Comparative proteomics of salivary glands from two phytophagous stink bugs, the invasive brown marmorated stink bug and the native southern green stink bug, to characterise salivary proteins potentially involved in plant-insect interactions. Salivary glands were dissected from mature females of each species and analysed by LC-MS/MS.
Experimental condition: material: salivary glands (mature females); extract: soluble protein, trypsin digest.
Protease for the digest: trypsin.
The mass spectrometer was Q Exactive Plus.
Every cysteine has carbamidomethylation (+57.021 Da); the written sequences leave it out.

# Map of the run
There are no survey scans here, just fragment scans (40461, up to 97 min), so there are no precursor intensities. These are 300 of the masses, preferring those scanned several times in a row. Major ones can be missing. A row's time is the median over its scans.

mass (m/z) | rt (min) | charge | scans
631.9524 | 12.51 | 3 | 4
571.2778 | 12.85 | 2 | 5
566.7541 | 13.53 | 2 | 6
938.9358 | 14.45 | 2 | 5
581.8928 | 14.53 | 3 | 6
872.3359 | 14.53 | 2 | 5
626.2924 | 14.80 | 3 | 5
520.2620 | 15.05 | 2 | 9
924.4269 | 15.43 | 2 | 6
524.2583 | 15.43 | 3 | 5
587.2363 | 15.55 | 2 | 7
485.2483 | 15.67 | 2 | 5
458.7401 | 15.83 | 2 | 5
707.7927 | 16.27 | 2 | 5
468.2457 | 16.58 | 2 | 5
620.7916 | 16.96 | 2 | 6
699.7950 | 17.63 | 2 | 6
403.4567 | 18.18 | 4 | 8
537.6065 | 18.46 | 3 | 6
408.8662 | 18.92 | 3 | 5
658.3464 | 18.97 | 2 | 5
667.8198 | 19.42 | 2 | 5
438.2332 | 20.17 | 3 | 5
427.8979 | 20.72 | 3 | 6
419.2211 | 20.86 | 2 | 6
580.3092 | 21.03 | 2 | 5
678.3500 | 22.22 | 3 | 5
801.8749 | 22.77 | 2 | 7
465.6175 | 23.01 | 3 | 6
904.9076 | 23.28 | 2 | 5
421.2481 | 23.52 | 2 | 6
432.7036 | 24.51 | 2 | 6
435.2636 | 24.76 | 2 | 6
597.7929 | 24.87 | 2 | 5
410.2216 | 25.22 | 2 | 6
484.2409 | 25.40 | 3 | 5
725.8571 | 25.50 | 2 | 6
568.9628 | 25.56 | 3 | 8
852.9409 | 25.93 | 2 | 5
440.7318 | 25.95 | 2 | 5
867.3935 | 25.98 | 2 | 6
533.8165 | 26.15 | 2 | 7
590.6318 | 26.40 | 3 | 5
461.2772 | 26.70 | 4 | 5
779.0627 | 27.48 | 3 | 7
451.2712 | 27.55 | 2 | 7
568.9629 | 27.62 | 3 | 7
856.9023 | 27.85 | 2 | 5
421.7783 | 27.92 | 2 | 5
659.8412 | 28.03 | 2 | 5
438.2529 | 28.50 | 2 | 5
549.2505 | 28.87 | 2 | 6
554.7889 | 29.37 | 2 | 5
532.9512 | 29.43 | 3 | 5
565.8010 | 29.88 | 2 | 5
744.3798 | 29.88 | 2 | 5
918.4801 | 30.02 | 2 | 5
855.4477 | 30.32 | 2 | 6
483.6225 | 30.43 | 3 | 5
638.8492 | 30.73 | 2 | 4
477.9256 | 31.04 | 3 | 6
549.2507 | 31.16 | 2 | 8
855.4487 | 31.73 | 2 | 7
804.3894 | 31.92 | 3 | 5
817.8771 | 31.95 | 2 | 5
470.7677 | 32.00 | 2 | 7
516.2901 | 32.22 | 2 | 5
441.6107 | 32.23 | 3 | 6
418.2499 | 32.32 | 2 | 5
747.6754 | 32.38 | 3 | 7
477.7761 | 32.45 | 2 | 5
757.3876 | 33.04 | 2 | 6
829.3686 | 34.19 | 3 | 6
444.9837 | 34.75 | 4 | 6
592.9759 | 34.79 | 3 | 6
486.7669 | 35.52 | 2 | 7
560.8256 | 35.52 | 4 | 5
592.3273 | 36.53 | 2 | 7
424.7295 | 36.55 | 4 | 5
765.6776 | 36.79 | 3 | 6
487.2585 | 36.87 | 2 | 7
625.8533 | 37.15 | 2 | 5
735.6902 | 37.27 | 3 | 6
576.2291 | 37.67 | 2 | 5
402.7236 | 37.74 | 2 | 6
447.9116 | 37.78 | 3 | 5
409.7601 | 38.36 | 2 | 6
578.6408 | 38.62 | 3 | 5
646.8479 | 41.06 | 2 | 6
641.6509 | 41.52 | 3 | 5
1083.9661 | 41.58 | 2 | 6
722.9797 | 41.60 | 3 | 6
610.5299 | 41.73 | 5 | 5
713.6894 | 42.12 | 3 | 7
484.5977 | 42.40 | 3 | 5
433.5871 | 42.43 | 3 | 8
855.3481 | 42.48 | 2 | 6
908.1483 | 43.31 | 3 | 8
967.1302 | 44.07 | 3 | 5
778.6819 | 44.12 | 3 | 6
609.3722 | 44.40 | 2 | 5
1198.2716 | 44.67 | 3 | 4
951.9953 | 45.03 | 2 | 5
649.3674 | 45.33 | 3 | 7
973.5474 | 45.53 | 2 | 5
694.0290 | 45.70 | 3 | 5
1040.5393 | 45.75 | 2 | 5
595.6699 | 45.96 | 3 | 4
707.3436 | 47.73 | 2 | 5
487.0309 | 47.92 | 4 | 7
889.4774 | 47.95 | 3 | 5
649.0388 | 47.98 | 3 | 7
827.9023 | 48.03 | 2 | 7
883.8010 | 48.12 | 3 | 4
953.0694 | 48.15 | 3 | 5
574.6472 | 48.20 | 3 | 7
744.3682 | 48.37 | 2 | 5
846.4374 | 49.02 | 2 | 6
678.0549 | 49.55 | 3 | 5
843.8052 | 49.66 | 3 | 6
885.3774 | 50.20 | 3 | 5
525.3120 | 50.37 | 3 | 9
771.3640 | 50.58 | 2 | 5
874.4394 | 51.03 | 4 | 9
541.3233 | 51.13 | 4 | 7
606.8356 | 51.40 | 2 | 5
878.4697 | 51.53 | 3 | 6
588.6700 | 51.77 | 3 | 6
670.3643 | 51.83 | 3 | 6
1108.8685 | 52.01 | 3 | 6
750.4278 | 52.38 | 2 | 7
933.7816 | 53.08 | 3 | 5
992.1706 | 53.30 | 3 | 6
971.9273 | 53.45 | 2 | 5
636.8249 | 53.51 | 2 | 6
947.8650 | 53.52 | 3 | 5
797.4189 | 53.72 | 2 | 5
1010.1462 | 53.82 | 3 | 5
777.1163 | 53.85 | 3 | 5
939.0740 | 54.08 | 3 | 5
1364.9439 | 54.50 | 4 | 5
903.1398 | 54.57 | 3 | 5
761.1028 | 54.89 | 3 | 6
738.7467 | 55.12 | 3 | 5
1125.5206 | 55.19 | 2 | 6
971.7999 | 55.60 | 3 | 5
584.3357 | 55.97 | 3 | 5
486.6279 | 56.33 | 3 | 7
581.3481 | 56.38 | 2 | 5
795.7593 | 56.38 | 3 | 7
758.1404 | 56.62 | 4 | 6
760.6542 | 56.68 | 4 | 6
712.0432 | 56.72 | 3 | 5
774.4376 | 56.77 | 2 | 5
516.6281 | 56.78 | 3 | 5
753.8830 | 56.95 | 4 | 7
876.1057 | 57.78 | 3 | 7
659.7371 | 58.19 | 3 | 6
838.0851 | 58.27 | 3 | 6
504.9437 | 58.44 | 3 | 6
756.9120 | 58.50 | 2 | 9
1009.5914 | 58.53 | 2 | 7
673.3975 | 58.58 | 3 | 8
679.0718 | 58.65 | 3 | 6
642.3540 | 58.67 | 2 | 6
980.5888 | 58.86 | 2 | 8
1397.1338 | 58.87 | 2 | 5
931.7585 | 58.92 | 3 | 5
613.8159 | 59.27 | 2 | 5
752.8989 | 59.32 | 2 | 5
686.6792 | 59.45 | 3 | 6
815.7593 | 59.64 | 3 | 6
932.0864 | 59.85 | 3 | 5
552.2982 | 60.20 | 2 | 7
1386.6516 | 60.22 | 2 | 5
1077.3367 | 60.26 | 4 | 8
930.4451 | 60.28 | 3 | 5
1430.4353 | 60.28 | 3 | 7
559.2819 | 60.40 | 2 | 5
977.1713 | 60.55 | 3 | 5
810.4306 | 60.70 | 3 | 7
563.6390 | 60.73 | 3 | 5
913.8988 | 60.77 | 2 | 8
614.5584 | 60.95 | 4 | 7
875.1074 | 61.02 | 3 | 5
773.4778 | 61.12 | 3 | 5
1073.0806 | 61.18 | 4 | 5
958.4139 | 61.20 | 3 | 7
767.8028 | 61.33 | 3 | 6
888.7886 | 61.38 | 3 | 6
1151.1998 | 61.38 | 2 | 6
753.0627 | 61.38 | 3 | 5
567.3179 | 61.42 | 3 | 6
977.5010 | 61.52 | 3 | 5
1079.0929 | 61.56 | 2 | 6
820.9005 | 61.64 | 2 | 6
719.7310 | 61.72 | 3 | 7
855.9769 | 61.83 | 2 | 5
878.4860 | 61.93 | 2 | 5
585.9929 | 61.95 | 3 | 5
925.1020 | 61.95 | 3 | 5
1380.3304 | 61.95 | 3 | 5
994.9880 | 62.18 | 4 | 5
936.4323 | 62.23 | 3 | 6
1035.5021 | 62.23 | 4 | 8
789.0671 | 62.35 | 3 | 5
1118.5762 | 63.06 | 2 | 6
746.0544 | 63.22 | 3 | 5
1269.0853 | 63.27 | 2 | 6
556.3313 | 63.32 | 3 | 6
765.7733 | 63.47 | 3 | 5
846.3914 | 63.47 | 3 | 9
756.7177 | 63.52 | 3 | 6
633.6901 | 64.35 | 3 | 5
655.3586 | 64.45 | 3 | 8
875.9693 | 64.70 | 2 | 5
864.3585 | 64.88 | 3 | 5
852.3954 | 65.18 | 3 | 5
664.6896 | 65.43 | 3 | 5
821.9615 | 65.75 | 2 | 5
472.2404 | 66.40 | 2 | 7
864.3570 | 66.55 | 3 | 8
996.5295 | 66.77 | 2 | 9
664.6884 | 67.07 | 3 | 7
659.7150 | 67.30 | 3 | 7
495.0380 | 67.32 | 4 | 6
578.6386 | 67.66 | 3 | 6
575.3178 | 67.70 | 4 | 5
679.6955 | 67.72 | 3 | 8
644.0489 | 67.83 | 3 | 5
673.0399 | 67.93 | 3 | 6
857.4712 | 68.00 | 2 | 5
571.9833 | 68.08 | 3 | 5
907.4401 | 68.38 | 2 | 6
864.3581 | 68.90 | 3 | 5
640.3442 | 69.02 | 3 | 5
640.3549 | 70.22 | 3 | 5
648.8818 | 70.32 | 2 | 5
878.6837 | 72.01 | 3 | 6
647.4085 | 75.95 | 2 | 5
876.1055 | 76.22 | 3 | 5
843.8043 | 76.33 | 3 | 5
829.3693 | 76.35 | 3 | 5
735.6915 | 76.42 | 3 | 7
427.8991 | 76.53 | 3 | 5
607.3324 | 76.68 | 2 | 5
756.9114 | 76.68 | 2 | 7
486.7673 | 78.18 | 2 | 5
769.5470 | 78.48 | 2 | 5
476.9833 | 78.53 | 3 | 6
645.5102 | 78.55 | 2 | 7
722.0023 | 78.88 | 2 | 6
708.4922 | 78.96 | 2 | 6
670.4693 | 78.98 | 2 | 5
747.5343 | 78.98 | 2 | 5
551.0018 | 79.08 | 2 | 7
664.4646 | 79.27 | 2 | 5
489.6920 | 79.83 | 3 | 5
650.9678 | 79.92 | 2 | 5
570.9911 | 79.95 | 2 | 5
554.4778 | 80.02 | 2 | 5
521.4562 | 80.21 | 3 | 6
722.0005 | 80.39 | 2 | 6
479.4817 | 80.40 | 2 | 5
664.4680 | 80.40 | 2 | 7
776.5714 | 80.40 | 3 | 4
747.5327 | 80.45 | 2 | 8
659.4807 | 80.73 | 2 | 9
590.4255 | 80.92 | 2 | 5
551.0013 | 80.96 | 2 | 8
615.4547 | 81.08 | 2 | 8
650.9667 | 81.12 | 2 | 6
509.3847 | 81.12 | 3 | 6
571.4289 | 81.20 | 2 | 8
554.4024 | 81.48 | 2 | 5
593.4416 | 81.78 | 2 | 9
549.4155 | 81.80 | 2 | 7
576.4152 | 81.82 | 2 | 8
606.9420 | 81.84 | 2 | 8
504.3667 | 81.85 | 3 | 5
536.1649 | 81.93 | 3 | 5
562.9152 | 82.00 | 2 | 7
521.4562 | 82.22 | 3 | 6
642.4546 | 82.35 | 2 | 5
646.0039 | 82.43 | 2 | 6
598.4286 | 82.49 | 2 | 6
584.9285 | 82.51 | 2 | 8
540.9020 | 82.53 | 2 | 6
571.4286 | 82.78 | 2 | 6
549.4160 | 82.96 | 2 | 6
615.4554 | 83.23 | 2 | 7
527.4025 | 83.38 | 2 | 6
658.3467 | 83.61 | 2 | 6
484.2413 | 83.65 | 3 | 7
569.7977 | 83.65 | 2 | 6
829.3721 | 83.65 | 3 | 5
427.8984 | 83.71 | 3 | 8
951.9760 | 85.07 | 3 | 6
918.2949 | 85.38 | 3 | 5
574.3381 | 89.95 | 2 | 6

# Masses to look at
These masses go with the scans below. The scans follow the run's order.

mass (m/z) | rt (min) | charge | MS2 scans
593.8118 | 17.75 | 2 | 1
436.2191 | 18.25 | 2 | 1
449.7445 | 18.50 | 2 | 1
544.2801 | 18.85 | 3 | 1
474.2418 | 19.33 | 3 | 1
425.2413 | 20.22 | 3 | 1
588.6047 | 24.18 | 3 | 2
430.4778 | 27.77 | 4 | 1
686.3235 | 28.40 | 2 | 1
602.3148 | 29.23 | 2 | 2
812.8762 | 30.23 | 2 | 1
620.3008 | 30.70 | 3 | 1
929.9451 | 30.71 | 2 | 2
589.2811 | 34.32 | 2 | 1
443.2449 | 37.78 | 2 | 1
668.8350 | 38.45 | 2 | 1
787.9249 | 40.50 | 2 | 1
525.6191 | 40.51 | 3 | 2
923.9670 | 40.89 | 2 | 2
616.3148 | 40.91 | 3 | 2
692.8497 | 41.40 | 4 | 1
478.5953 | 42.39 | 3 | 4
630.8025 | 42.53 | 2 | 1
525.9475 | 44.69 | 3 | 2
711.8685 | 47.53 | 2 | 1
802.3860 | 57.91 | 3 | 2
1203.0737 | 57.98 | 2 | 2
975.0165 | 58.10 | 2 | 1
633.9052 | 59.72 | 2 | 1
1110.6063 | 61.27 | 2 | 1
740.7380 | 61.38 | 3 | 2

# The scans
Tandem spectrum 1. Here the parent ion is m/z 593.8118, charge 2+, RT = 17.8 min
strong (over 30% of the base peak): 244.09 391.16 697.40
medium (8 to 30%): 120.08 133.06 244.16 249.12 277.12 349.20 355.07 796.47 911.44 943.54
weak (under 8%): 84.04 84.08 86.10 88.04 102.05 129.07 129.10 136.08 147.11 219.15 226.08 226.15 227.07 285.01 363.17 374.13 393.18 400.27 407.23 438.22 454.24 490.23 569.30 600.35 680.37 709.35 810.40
ID: DQFVPAERPK [high, 99%]
Assignments: imm E-H2O 84.04, imm K-NH3 84.08, a1 88.04, imm E 102.05, imm F 120.08, y1-H2O 129.10, y1 147.11, b2-H2O 226.08, y2-H2O 226.15, b2-NH3 227.07, b2 244.09, y2 244.16, y6++ 349.20, a3 363.17, b3-NH3 374.13, b3 391.16, y3 400.27, PAER internal 454.24, b4 490.23, y5 600.35, y6-NH3 680.37, y6 697.40, y7 796.47, y8 943.54

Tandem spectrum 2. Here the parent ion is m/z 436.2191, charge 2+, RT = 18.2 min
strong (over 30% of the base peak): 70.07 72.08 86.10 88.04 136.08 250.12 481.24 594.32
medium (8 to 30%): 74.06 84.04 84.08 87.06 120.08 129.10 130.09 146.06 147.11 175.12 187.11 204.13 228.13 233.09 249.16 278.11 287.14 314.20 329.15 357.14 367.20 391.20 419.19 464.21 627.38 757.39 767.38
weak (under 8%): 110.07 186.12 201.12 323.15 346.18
ID: NYINYGK [high, 99%]
Assignments: imm K-NH3 84.08, imm L/I 86.10, a1 87.06, y1-H2O 129.10, y1-NH3 130.09, imm Y 136.08, y1 147.11, y2-H2O 186.12, y2-NH3 187.11, y2 204.13, IN internal 228.13, a2 250.12, b2 278.11, y3 367.20, b3 391.20, y4-NH3 464.21, y4 481.24, y5 594.32, y6 757.39

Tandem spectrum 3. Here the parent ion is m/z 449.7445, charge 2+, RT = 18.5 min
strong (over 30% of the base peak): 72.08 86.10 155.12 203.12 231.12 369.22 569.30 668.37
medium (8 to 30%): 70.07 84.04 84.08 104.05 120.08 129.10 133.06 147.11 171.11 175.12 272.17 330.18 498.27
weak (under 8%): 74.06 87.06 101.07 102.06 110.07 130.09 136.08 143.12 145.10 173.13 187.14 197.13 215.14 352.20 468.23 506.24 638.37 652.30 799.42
ID: VMVAEPPR [high, 99%]
Assignments: imm P 70.07, imm V 72.08, imm E-H2O 84.04, imm E 102.06, imm M 104.05, VA-CO internal 143.12, VA internal 171.11, y1 175.12, a2 203.12, b2 231.12, y2 272.17, b3 330.18, y3-NH3 352.20, y3 369.22, y4 498.27, y5 569.30, y6 668.37, y7 799.42

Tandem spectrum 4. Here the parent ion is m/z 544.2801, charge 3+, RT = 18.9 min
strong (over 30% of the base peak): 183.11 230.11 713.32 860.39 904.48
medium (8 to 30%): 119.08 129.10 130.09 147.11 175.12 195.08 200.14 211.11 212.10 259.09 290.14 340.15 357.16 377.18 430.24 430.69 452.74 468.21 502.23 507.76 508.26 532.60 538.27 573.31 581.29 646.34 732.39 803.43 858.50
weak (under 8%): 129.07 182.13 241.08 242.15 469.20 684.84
ID: QVEELQTANDKLDK [fairly high, 90%]
Assignments: y1-H2O 129.10, y1-NH3 130.09, y1 147.11, a2 200.14, b2-NH3 211.11, b3-NH3 340.15, y8++ 452.74, b4-H2O 468.21, y9-H2O++ 507.76, y9-NH3++ 508.26, prec-H2O+++ 538.27, y10++ 573.31, b5-H2O 581.29, y6 732.39, y7 803.43, y8 904.48

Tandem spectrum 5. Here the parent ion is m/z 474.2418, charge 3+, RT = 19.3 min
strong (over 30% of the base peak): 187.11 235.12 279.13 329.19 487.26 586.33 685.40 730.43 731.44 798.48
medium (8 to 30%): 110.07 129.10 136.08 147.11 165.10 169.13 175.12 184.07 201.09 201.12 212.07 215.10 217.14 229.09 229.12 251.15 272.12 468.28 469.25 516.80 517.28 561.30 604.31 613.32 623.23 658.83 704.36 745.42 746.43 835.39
ID: NNCPHIVVGTPGR [high, 99%]
Assignments: imm H 110.07, y3++ 165.10, y1 175.12, b2-NH3 212.07, b2 229.09, PH internal 235.12, HI internal 251.15, y3 329.19, y9++ 468.28, y5-H2O 469.25, y5 487.26, y10++ 516.80, y6 586.33, b5 623.23, y7 685.40, y8 798.48, b7 835.39

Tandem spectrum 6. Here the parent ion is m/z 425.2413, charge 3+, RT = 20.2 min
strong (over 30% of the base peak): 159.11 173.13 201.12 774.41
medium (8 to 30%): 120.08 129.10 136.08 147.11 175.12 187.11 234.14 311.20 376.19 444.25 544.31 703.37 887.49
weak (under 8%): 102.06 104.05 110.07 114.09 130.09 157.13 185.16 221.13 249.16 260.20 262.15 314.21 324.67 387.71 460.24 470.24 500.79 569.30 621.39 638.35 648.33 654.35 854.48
ID: SVSLLASRPESK [high, 99%]
Assignments: imm E 102.06, y1-H2O 129.10, y1-NH3 130.09, y1 147.11, a2 159.11, SL-CO internal 173.13, b2 187.11, SL internal 201.12, y2 234.14, SLL internal 314.21, y7++ 387.71, y8++ 444.25, y4 460.24, SRPE internal 470.24, y9++ 500.79, y10++ 544.31, y6 703.37, y7 774.41, y8 887.49

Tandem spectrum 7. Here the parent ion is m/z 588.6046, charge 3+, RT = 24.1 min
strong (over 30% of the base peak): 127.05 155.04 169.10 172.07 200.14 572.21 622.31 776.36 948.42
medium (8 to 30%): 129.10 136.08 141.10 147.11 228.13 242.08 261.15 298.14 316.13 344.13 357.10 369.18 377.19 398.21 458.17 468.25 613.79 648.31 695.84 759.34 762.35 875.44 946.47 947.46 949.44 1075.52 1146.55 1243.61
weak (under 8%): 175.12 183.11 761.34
ID: GNSDFPAEAVQSYHNK [high, 99%]
Assignments: y1-H2O 129.10, imm Y 136.08, PA-CO internal 141.10, y1 147.11, b2-NH3 155.04, PA internal 169.10, b2 172.07, VQ-CO internal 200.14, VQ internal 228.13, b3-NH3 242.08, y2 261.15, PAE internal 298.14, b4-NH3 357.10, PAEA internal 369.18, y3 398.21, PAEAV internal 468.25, y11-NH3++ 613.79, y11++ 622.31, y5 648.31, y12++ 695.84, y6-NH3 759.34, y6 776.36, y7 875.44, y8 946.47, y9 1075.52, y10 1146.55, y11 1243.61

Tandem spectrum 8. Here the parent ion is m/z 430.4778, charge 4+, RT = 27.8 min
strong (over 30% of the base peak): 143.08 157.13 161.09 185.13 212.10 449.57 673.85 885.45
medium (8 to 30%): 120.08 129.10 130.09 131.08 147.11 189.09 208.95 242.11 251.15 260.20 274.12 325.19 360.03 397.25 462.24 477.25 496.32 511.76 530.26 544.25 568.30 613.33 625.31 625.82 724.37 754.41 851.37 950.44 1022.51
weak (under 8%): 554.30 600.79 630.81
ID: LASTPNIHMEEVHLK [high, 99%]
Assignments: y1-H2O 129.10, y1-NH3 130.09, y1 147.11, a2 157.13, ST-CO internal 161.09, b2 185.13, ST internal 189.09, PN internal 212.10, IH internal 251.15, y2 260.20, PNI internal 325.19, y3 397.25, y11+++ 449.57, PNIH internal 462.24, y4 496.32, y8++ 511.76, y9++ 568.30, y11++ 673.85, y12++ 724.37, y6 754.41, y7 885.45, y8 1022.51

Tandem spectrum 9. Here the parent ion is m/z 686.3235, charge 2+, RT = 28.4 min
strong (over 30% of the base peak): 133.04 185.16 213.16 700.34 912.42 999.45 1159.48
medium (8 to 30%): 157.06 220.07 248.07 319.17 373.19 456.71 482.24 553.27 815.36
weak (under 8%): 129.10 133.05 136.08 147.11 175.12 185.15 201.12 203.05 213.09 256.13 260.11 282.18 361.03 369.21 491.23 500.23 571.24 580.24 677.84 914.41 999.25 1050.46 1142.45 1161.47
ID: LVCSPDFAYGSR [high, 99%]
Assignments: imm C(cam) 133.04, imm Y 136.08, y1 175.12, a2 185.16, PD internal 213.09, b2 213.16, CS-CO internal 220.07, CS internal 248.07, VC internal 260.11, y3 319.17, b3 373.19, y8++ 456.71, y4 482.24, y9-H2O++ 491.23, y9++ 500.23, y5 553.27, y10-H2O++ 571.24, y10++ 580.24, y6 700.34, y7 815.36, y8 912.42, y9 999.45, y10-NH3 1142.45, y10 1159.48

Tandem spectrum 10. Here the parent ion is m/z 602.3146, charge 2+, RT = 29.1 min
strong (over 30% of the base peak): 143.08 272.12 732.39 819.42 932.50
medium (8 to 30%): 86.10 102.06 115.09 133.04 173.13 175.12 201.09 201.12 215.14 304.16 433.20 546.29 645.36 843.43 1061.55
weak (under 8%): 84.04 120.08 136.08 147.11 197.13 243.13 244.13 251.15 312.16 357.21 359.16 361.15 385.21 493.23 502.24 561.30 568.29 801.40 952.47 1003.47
ID: AAEISSVLEER [high, 99%]
Assignments: imm E-H2O 84.04, imm L/I 86.10, imm E 102.06, a2 115.09, b2 143.08, IS-CO internal 173.13, y1 175.12, AE internal 201.09, IS internal 201.12, EI-CO internal 215.14, EI internal 243.13, a3 244.13, b3 272.12, y2 304.16, a4 357.21, b4 385.21, y3 433.20, y4 546.29, y5 645.36, y6 732.39, y7-H2O 801.40, y7 819.42, y8 932.50, y9 1061.55

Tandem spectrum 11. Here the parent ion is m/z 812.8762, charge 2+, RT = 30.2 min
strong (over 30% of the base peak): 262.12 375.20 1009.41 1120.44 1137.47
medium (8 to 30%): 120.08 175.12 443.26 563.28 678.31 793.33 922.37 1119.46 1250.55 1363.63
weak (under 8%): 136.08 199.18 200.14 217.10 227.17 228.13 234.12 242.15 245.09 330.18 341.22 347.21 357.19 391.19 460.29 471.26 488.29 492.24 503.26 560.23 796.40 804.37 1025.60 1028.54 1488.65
ID: FNLIQSEDDATSER [high, 99%]
Assignments: imm F 120.08, y1 175.12, LI-CO internal 199.18, NL-CO internal 200.14, LI internal 227.17, NL internal 228.13, a2 234.12, IQ internal 242.15, b2-NH3 245.09, b2 262.12, NLI internal 341.22, a3 347.21, b3-H2O 357.19, b3 375.20, y3 391.19, a4 460.29, b4-NH3 471.26, b4 488.29, y4 492.24, y10-H2O++ 560.23, y5 563.28, y6 678.31, y7 793.33, prec-NH3++ 804.37, y8 922.37, y9 1009.41, y10-H2O 1119.46, y10-NH3 1120.44, y10 1137.47, y11 1250.55, y12 1363.63

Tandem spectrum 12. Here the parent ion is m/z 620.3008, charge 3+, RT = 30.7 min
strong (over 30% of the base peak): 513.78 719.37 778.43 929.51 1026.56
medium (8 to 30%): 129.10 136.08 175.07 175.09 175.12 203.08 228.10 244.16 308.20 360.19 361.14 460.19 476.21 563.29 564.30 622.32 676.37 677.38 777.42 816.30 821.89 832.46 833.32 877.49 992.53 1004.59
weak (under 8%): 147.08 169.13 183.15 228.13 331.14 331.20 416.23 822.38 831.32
ID: MAQEMGANPPLPGAYSPK [high, 99%]
Assignments: y1-H2O 129.10, imm Y 136.08, a2 175.09, b2 203.08, y2 244.16, PPL internal 308.20, b3 331.14, y3 331.20, y7++ 360.19, b4 460.19, PGAYS internal 476.21, y10++ 513.78, y6 622.32, y7 719.37, b8-NH3 816.30, y8 832.46, b8 833.32, y9 929.51, y10 1026.56

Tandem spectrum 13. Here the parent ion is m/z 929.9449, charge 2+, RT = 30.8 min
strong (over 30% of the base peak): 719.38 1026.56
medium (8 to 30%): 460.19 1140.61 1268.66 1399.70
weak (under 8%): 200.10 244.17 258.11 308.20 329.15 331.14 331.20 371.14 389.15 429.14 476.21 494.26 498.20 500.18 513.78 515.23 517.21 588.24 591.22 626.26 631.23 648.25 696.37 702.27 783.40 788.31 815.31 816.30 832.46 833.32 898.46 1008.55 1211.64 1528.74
The same neutral mass as scan 12, in a different charge state and at about the same time. Shared peaks include that scan's b4, b8, y2, y3, y7, y8, y10 and y10++.
ID: MAQEMGANPPLPGAYSPK [high, 99%]
Assignments: AQ internal 200.10, y2 244.17, QE internal 258.11, PPL internal 308.20, AQE internal 329.15, b3 331.14, y3 331.20, QEM-H2O internal 371.14, QEM internal 389.15, b4 460.19, PGAYS internal 476.21, y4 494.26, y10++ 513.78, b5 591.22, b6 648.25, y7 719.38, b8-H2O 815.31, b8-NH3 816.30, y8 832.46, b8 833.32, y10-H2O 1008.55, y10 1026.56, y11 1140.61, y12 1211.64, y13 1268.66, y14 1399.70, y15 1528.74

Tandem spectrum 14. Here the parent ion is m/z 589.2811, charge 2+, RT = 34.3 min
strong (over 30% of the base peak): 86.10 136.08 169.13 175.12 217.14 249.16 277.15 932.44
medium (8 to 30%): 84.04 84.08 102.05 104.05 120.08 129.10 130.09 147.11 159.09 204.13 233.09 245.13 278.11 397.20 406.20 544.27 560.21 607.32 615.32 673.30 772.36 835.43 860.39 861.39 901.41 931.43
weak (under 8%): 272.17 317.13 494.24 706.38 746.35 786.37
ID: LMANMAFSYK via the M+2 peak [fairly high, 90%]
Assignments: imm K-NH3 84.08, imm L/I 86.10, imm M 104.05, imm F 120.08, y1-H2O 129.10, y1-NH3 130.09, imm Y 136.08, y1 147.11, a2 217.14, b2 245.13, MAN internal 317.13, y3 397.20, y4 544.27, y5 615.32, y6 746.35, y7 860.39, y7 isotope 861.39, y8 931.43, y8 isotope 932.44

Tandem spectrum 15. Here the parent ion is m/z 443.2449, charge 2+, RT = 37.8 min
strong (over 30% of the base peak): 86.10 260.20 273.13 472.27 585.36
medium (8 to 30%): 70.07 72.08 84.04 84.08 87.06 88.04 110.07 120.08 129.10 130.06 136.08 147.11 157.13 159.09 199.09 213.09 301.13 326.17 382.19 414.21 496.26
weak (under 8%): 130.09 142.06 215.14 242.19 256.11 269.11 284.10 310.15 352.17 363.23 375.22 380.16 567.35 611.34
ID: NWLPDLK [high, 98%]
Assignments: imm P 70.07, imm K-NH3 84.08, imm L/I 86.10, a1 87.06, imm D 88.04, y1-H2O 129.10, y1-NH3 130.09, y1 147.11, imm W 159.09, PD internal 213.09, y2-H2O 242.19, y2 260.20, a2 273.13, b2-NH3 284.10, b2 301.13, LPD internal 326.17, y3 375.22, b3 414.21, y4 472.27, y5-H2O 567.35, y5 585.36

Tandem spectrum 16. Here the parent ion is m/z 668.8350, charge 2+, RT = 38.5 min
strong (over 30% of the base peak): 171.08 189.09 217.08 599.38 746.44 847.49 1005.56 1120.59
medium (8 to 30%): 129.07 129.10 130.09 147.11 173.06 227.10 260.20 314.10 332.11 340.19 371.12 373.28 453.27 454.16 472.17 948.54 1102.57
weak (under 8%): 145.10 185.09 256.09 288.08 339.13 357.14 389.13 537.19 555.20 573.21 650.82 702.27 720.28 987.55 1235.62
ID: TDDGTTFPELLK [high, 99%]
Assignments: y1-H2O 129.10, y1-NH3 130.09, y1 147.11, DG internal 173.06, a2 189.09, b2 217.08, PE internal 227.10, y2 260.20, DDG internal 288.08, b3-H2O 314.10, b3 332.11, PEL internal 340.19, b4-H2O 371.12, y3 373.28, b4 389.13, PELL internal 453.27, b5-H2O 472.17, b6-H2O 573.21, y5 599.38, b7-H2O 720.28, y6 746.44, y7 847.49, y8 948.54, y9-H2O 987.55, y9 1005.56, y10-H2O 1102.57, y10 1120.59, y11 1235.62

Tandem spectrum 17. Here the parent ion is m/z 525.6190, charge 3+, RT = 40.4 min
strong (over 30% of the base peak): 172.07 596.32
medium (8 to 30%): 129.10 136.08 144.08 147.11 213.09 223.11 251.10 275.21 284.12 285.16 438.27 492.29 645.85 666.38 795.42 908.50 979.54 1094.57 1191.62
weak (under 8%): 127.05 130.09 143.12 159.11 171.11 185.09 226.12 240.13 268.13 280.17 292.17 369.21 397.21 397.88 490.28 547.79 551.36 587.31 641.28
ID: NGIVPDAIEDIYKK [high, 99%]
Assignments: y1-H2O 129.10, y1-NH3 130.09, imm Y 136.08, GI-CO internal 143.12, a2 144.08, y1 147.11, GI internal 171.11, b2 172.07, PD-CO internal 185.09, PD internal 213.09, b3-NH3 268.13, y2 275.21, PDA internal 284.12, b3 285.16, YK internal 292.17, PDAI internal 397.21, y3 438.27, y8++ 490.28, y9++ 547.79, y4 551.36, y10-H2O++ 587.31, PDAIED internal 641.28, y11++ 645.85, y5 666.38, y6 795.42, y7 908.50, y8 979.54, y9 1094.57, y10 1191.62

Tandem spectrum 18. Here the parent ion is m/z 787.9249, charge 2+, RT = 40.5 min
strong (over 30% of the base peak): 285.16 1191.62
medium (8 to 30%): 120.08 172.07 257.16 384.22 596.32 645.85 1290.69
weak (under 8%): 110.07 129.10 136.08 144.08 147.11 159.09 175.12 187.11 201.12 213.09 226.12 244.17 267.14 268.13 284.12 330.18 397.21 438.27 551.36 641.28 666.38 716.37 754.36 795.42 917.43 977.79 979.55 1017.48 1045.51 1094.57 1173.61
The same neutral mass as scan 17, at another charge and at about the same time. The peaks in common include that scan's y3, y4, y5, y6, y8, y9, y10 and y11++.
ID: NGIVPDAIEDIYKK [high, 99%]
Assignments: y1-H2O 129.10, imm Y 136.08, a2 144.08, y1 147.11, b2 172.07, PD internal 213.09, a3 257.16, b3-H2O 267.14, b3-NH3 268.13, PDA internal 284.12, b3 285.16, b4 384.22, PDAI internal 397.21, y3 438.27, y4 551.36, y10++ 596.32, PDAIED internal 641.28, y11++ 645.85, y5 666.38, y6 795.42, y8 979.55, y9 1094.57, y10-H2O 1173.61, y10 1191.62, y11 1290.69

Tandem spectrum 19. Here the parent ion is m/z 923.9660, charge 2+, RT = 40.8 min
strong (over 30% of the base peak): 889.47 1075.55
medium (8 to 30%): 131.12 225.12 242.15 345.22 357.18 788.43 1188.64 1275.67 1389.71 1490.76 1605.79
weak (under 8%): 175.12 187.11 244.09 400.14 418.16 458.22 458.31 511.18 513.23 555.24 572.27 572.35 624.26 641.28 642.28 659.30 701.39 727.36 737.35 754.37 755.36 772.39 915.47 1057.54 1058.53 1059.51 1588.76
ID: none found

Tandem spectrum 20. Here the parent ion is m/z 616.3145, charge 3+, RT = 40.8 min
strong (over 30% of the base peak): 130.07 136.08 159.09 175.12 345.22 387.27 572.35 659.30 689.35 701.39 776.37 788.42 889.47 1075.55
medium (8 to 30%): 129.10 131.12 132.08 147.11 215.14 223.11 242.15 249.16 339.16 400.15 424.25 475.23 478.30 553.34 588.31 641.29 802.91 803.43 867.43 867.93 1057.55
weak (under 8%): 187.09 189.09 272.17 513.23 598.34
ID: no confident match

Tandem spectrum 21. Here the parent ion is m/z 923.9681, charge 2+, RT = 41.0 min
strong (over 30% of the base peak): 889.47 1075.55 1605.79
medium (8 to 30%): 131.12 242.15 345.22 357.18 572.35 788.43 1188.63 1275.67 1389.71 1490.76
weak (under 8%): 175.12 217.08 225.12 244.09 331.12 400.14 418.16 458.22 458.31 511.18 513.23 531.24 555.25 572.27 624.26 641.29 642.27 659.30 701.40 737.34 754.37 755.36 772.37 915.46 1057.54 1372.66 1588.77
ID: unassigned

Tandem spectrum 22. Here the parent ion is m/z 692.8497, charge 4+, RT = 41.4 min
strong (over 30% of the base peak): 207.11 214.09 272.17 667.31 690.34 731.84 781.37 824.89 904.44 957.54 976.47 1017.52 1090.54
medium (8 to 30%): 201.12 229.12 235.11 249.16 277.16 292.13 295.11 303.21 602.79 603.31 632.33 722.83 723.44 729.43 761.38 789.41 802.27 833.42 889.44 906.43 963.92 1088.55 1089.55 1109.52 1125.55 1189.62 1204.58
ID: SFGVKPILDYSVEEDLSQEEAEKR [low, 55%]; else SFGVKPILDYSVEEDISQEEAEKR [very low, 35%]
Assignments (top candidate): LS internal 201.12, a2 207.11, LD internal 229.12, b2 235.11, b3 292.13, y2 303.21, y10++ 602.79, y5 632.33, y11++ 667.31, y12-H2O++ 722.83, b7 729.43, y12++ 731.84, y6 761.38, y13++ 781.37, y14++ 824.89, y7 889.44, y15++ 906.43, b9 957.54, y16++ 963.92, y8 976.47, y9 1089.55, y19++ 1125.55, b11-H2O 1189.62, y10 1204.58

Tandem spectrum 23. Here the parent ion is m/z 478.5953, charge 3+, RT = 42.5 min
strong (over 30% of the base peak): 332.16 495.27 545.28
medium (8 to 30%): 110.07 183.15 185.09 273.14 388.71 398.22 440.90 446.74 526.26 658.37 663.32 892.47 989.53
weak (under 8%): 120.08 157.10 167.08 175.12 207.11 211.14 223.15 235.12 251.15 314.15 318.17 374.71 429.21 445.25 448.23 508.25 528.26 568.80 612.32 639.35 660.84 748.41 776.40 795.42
ID: unidentified

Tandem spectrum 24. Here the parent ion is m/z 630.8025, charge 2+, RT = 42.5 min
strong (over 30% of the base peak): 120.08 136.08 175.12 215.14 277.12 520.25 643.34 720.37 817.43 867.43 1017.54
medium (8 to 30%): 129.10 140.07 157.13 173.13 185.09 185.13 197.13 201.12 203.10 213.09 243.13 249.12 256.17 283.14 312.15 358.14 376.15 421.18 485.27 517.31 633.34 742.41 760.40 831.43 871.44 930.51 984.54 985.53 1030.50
ID: ETYFSIVMDR [high, 99%]
Assignments: imm F 120.08, imm Y 136.08, SI-CO internal 173.13, y1 175.12, SI internal 201.12, a2 203.10, b2-H2O 213.09, b3-H2O 376.15, y3 421.18, y4 520.25, y5 633.34, y6 720.37, y7 867.43, y8 1030.50

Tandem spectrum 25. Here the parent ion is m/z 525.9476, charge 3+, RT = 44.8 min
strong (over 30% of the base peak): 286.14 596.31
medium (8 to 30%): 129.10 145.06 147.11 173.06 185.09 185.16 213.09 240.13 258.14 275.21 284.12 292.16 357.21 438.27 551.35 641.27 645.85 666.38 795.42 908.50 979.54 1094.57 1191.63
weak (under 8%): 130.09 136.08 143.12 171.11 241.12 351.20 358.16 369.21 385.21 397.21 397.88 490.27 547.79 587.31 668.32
Against scan 18, the neutral mass is about 0.99 Da heavier. Shared peaks include scan 18's y4, y5, y6, y8, y9, y10, y10++ and y11++. Moved by the same mass: scan 18's b2 to 173.06, b3 to 286.14, b4 to 385.21.
ID: N[Deamidated]GIVPDAIEDIYKK [high, 98%]
Assignments: y1-H2O 129.10, y1-NH3 130.09, imm Y 136.08, GI-CO internal 143.12, a2 145.06, y1 147.11, GI internal 171.11, b2 173.06, PD-CO internal 185.09, PD internal 213.09, a3 258.14, y2 275.21, PDA internal 284.12, b3 286.14, YK internal 292.16, a4 357.21, IED internal 358.16, b4 385.21, PDAI internal 397.21, y3 438.27, y8++ 490.27, y9++ 547.79, y4 551.35, y10-H2O++ 587.31, y10++ 596.31, PDAIED internal 641.27, y11++ 645.85, y5 666.38, y6 795.42, y7 908.50, y8 979.54, y9 1094.57, y10 1191.63

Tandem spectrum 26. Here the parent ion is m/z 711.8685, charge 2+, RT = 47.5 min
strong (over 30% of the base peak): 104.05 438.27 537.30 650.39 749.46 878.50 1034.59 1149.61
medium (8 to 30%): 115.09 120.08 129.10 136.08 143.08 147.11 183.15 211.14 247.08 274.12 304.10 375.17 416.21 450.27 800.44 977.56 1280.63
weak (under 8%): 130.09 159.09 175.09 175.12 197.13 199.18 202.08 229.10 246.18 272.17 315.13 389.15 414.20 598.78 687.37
ID: AAMDGVEVLSGFVK [high, 99%]
Assignments: imm M 104.05, a2 115.09, imm F 120.08, y1-H2O 129.10, y1-NH3 130.09, b2 143.08, y1 147.11, y2 246.18, MD internal 247.08, b3 274.12, MDG internal 304.10, b4 389.15, y4 450.27, y5 537.30, y6 650.39, y7 749.46, y8 878.50, y9 977.56, y10 1034.59, y11 1149.61

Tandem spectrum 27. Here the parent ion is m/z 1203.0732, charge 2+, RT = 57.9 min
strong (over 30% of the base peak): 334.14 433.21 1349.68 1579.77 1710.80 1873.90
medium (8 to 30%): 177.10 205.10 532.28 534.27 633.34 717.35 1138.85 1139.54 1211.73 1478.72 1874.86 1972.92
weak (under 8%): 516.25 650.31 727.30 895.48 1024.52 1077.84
ID: GFEVVYMTEPIDEYVVQQMK [high, 99%]
Assignments: a2 177.10, b2 205.10, b3 334.14, b4 433.21, b5 532.28, y4 534.27, y5 633.34, PIDEYV internal 717.35, y7 895.48, y8 1024.52, y9 1139.54, y11 1349.68, y12 1478.72, y13 1579.77, y14 1710.80, y15 1873.90, y16 1972.92

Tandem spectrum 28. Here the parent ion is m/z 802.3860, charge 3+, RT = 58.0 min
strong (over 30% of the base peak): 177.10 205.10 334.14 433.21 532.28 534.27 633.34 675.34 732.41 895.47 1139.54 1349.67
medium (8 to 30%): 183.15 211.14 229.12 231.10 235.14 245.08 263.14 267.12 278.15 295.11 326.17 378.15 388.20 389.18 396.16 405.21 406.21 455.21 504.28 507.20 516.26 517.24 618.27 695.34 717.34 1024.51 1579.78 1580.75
The same neutral mass as scan 27, in a different charge state and at about the same time. Shared peaks include that scan's b5, y4, y5, y7, y8, y9, y11 and y13.
ID: GFEVVYMTEPIDEYVVQQMK [high, 99%]
Assignments: a2 177.10, PI-CO internal 183.15, b2 205.10, PI internal 211.14, EV internal 229.12, TE internal 231.10, VY-CO internal 235.14, DE internal 245.08, VY internal 263.14, YM-CO internal 267.12, y2 278.15, YM internal 295.11, PID internal 326.17, b3 334.14, YMT-H2O internal 378.15, y3-H2O 388.20, y3-NH3 389.18, YMT internal 396.16, a4 405.21, y3 406.21, b4 433.21, EPID internal 455.21, a5 504.28, y4-H2O 516.26, y4-NH3 517.24, b5 532.28, y4 534.27, PIDEY internal 618.27, y5 633.34, y11++ 675.34, b6 695.34, PIDEYV internal 717.34, y6 732.41, y7 895.47, y8 1024.51, y9 1139.54, y11 1349.67, y13 1579.78

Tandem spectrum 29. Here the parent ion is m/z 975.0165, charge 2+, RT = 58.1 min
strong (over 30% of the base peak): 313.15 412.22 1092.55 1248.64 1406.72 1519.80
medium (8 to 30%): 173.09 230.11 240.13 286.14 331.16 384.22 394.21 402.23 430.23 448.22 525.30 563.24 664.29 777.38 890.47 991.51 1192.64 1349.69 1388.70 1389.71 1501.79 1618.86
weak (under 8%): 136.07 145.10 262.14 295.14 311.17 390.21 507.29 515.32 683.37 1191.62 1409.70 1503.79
ID: TAGTVIGTGVTTLLTDWDK [high, 99%]
Assignments: a2 145.10, b2 173.09, b3 230.11, y2 262.14, b4-H2O 313.15, b4 331.16, a5 402.23, b5-H2O 412.22, b5 430.23, y3 448.22, b6-H2O 525.30, y4 563.24, y5 664.29, b8-H2O 683.37, y6 777.38, y7 890.47, y8 991.51, y9 1092.55, y10 1191.62, y11 1248.64, y12 1349.69, y13-H2O 1388.70, y13-H2O isotope 1389.71, y13 1406.72, y14 1519.80, y15 1618.86

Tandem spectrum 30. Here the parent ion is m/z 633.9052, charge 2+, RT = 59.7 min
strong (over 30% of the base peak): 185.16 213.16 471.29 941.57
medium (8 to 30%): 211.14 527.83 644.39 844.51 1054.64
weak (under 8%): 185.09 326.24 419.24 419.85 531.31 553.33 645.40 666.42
ID: LVLPSLLAALEK [fairly high, 90%]
Assignments: PS internal 185.09, a2 185.16, LP internal 211.14, b2 213.16, b3 326.24, y9++ 471.29, y10++ 527.83, y5 531.31, PSLLAA internal 553.33, y6 644.39, y8 844.51, y9 941.57, y10 1054.64

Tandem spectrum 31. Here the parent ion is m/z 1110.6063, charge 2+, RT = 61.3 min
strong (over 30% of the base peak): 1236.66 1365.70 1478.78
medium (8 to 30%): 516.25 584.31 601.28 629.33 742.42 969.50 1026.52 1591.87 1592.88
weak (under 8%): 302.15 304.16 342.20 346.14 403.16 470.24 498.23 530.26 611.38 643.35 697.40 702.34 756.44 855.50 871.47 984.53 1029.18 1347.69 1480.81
ID: LGMVDLLIEPLGPGLTPAEER [high, 99%]
Assignments: b3 302.15, y2 304.16, DLL internal 342.20, MVD internal 346.14, b5-H2O 498.23, b5 516.25, b6 629.33, y6 702.34, b7 742.42, b8 855.50, y9 969.50, y10 1026.52, y12 1236.66, y13-H2O 1347.69, y13 1365.70, y14 1478.78, y15 1591.87, y15 isotope 1592.88

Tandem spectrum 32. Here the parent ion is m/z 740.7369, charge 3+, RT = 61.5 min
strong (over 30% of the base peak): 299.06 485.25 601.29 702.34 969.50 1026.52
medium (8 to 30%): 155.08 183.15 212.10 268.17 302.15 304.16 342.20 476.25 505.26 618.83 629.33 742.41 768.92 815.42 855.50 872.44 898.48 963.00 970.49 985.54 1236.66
The same neutral mass as scan 31, at another charge and at about the same time. The peaks in common include scan 31's b6, b7, b8, y2, y6, y9, y10 and y12.
ID: LGMVDLLIEPLGPGLTPAEER [high, 99%]
Assignments: GP internal 155.08, GPG internal 212.10, PLG internal 268.17, b3 302.15, y2 304.16, DLL internal 342.20, y9-H2O++ 476.25, y9++ 485.25, y5 601.29, y12++ 618.83, b6 629.33, y6 702.34, b7 742.41, y7 815.42, b8 855.50, y8 872.44, y9 969.50, y10 1026.52, y12 1236.66

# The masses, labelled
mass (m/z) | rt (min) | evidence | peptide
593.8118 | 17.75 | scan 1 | DQFVPAERPK
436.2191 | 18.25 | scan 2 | NYINYGK
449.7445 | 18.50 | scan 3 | VMVAEPPR
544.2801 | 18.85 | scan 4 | QVEELQTANDKLDK
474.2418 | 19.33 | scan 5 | NNCPHIVVGTPGR
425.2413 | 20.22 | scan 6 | SVSLLASRPESK
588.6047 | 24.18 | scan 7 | GNSDFPAEAVQSYHNK
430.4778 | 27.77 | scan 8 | LASTPNIHMEEVHLK
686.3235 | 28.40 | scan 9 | LVCSPDFAYGSR
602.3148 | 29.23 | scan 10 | AAEISSVLEER
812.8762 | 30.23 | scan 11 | FNLIQSEDDATSER
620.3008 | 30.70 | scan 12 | MAQEMGANPPLPGAYSPK
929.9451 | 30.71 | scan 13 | MAQEMGANPPLPGAYSPK
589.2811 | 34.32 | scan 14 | LMANMAFSYK via the M+2 peak
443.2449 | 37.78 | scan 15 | NWLPDLK
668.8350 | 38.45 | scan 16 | TDDGTTFPELLK
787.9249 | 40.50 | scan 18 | NGIVPDAIEDIYKK
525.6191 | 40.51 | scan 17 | NGIVPDAIEDIYKK
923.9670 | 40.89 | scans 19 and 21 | no label
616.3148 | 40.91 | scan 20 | no label
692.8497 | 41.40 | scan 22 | SFGVKPILDYSVEEDLSQEEAEKR (I or L uncertain)
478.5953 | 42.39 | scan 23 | no label
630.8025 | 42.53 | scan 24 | ETYFSIVMDR
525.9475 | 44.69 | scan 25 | N[Deamidated]GIVPDAIEDIYKK
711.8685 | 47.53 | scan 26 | AAMDGVEVLSGFVK
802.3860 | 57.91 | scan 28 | GFEVVYMTEPIDEYVVQQMK
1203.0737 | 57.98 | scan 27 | GFEVVYMTEPIDEYVVQQMK
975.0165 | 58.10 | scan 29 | TAGTVIGTGVTTLLTDWDK
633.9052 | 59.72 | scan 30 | LVLPSLLAALEK
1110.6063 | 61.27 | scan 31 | LGMVDLLIEPLGPGLTPAEER
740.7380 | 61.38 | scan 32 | LGMVDLLIEPLGPGLTPAEER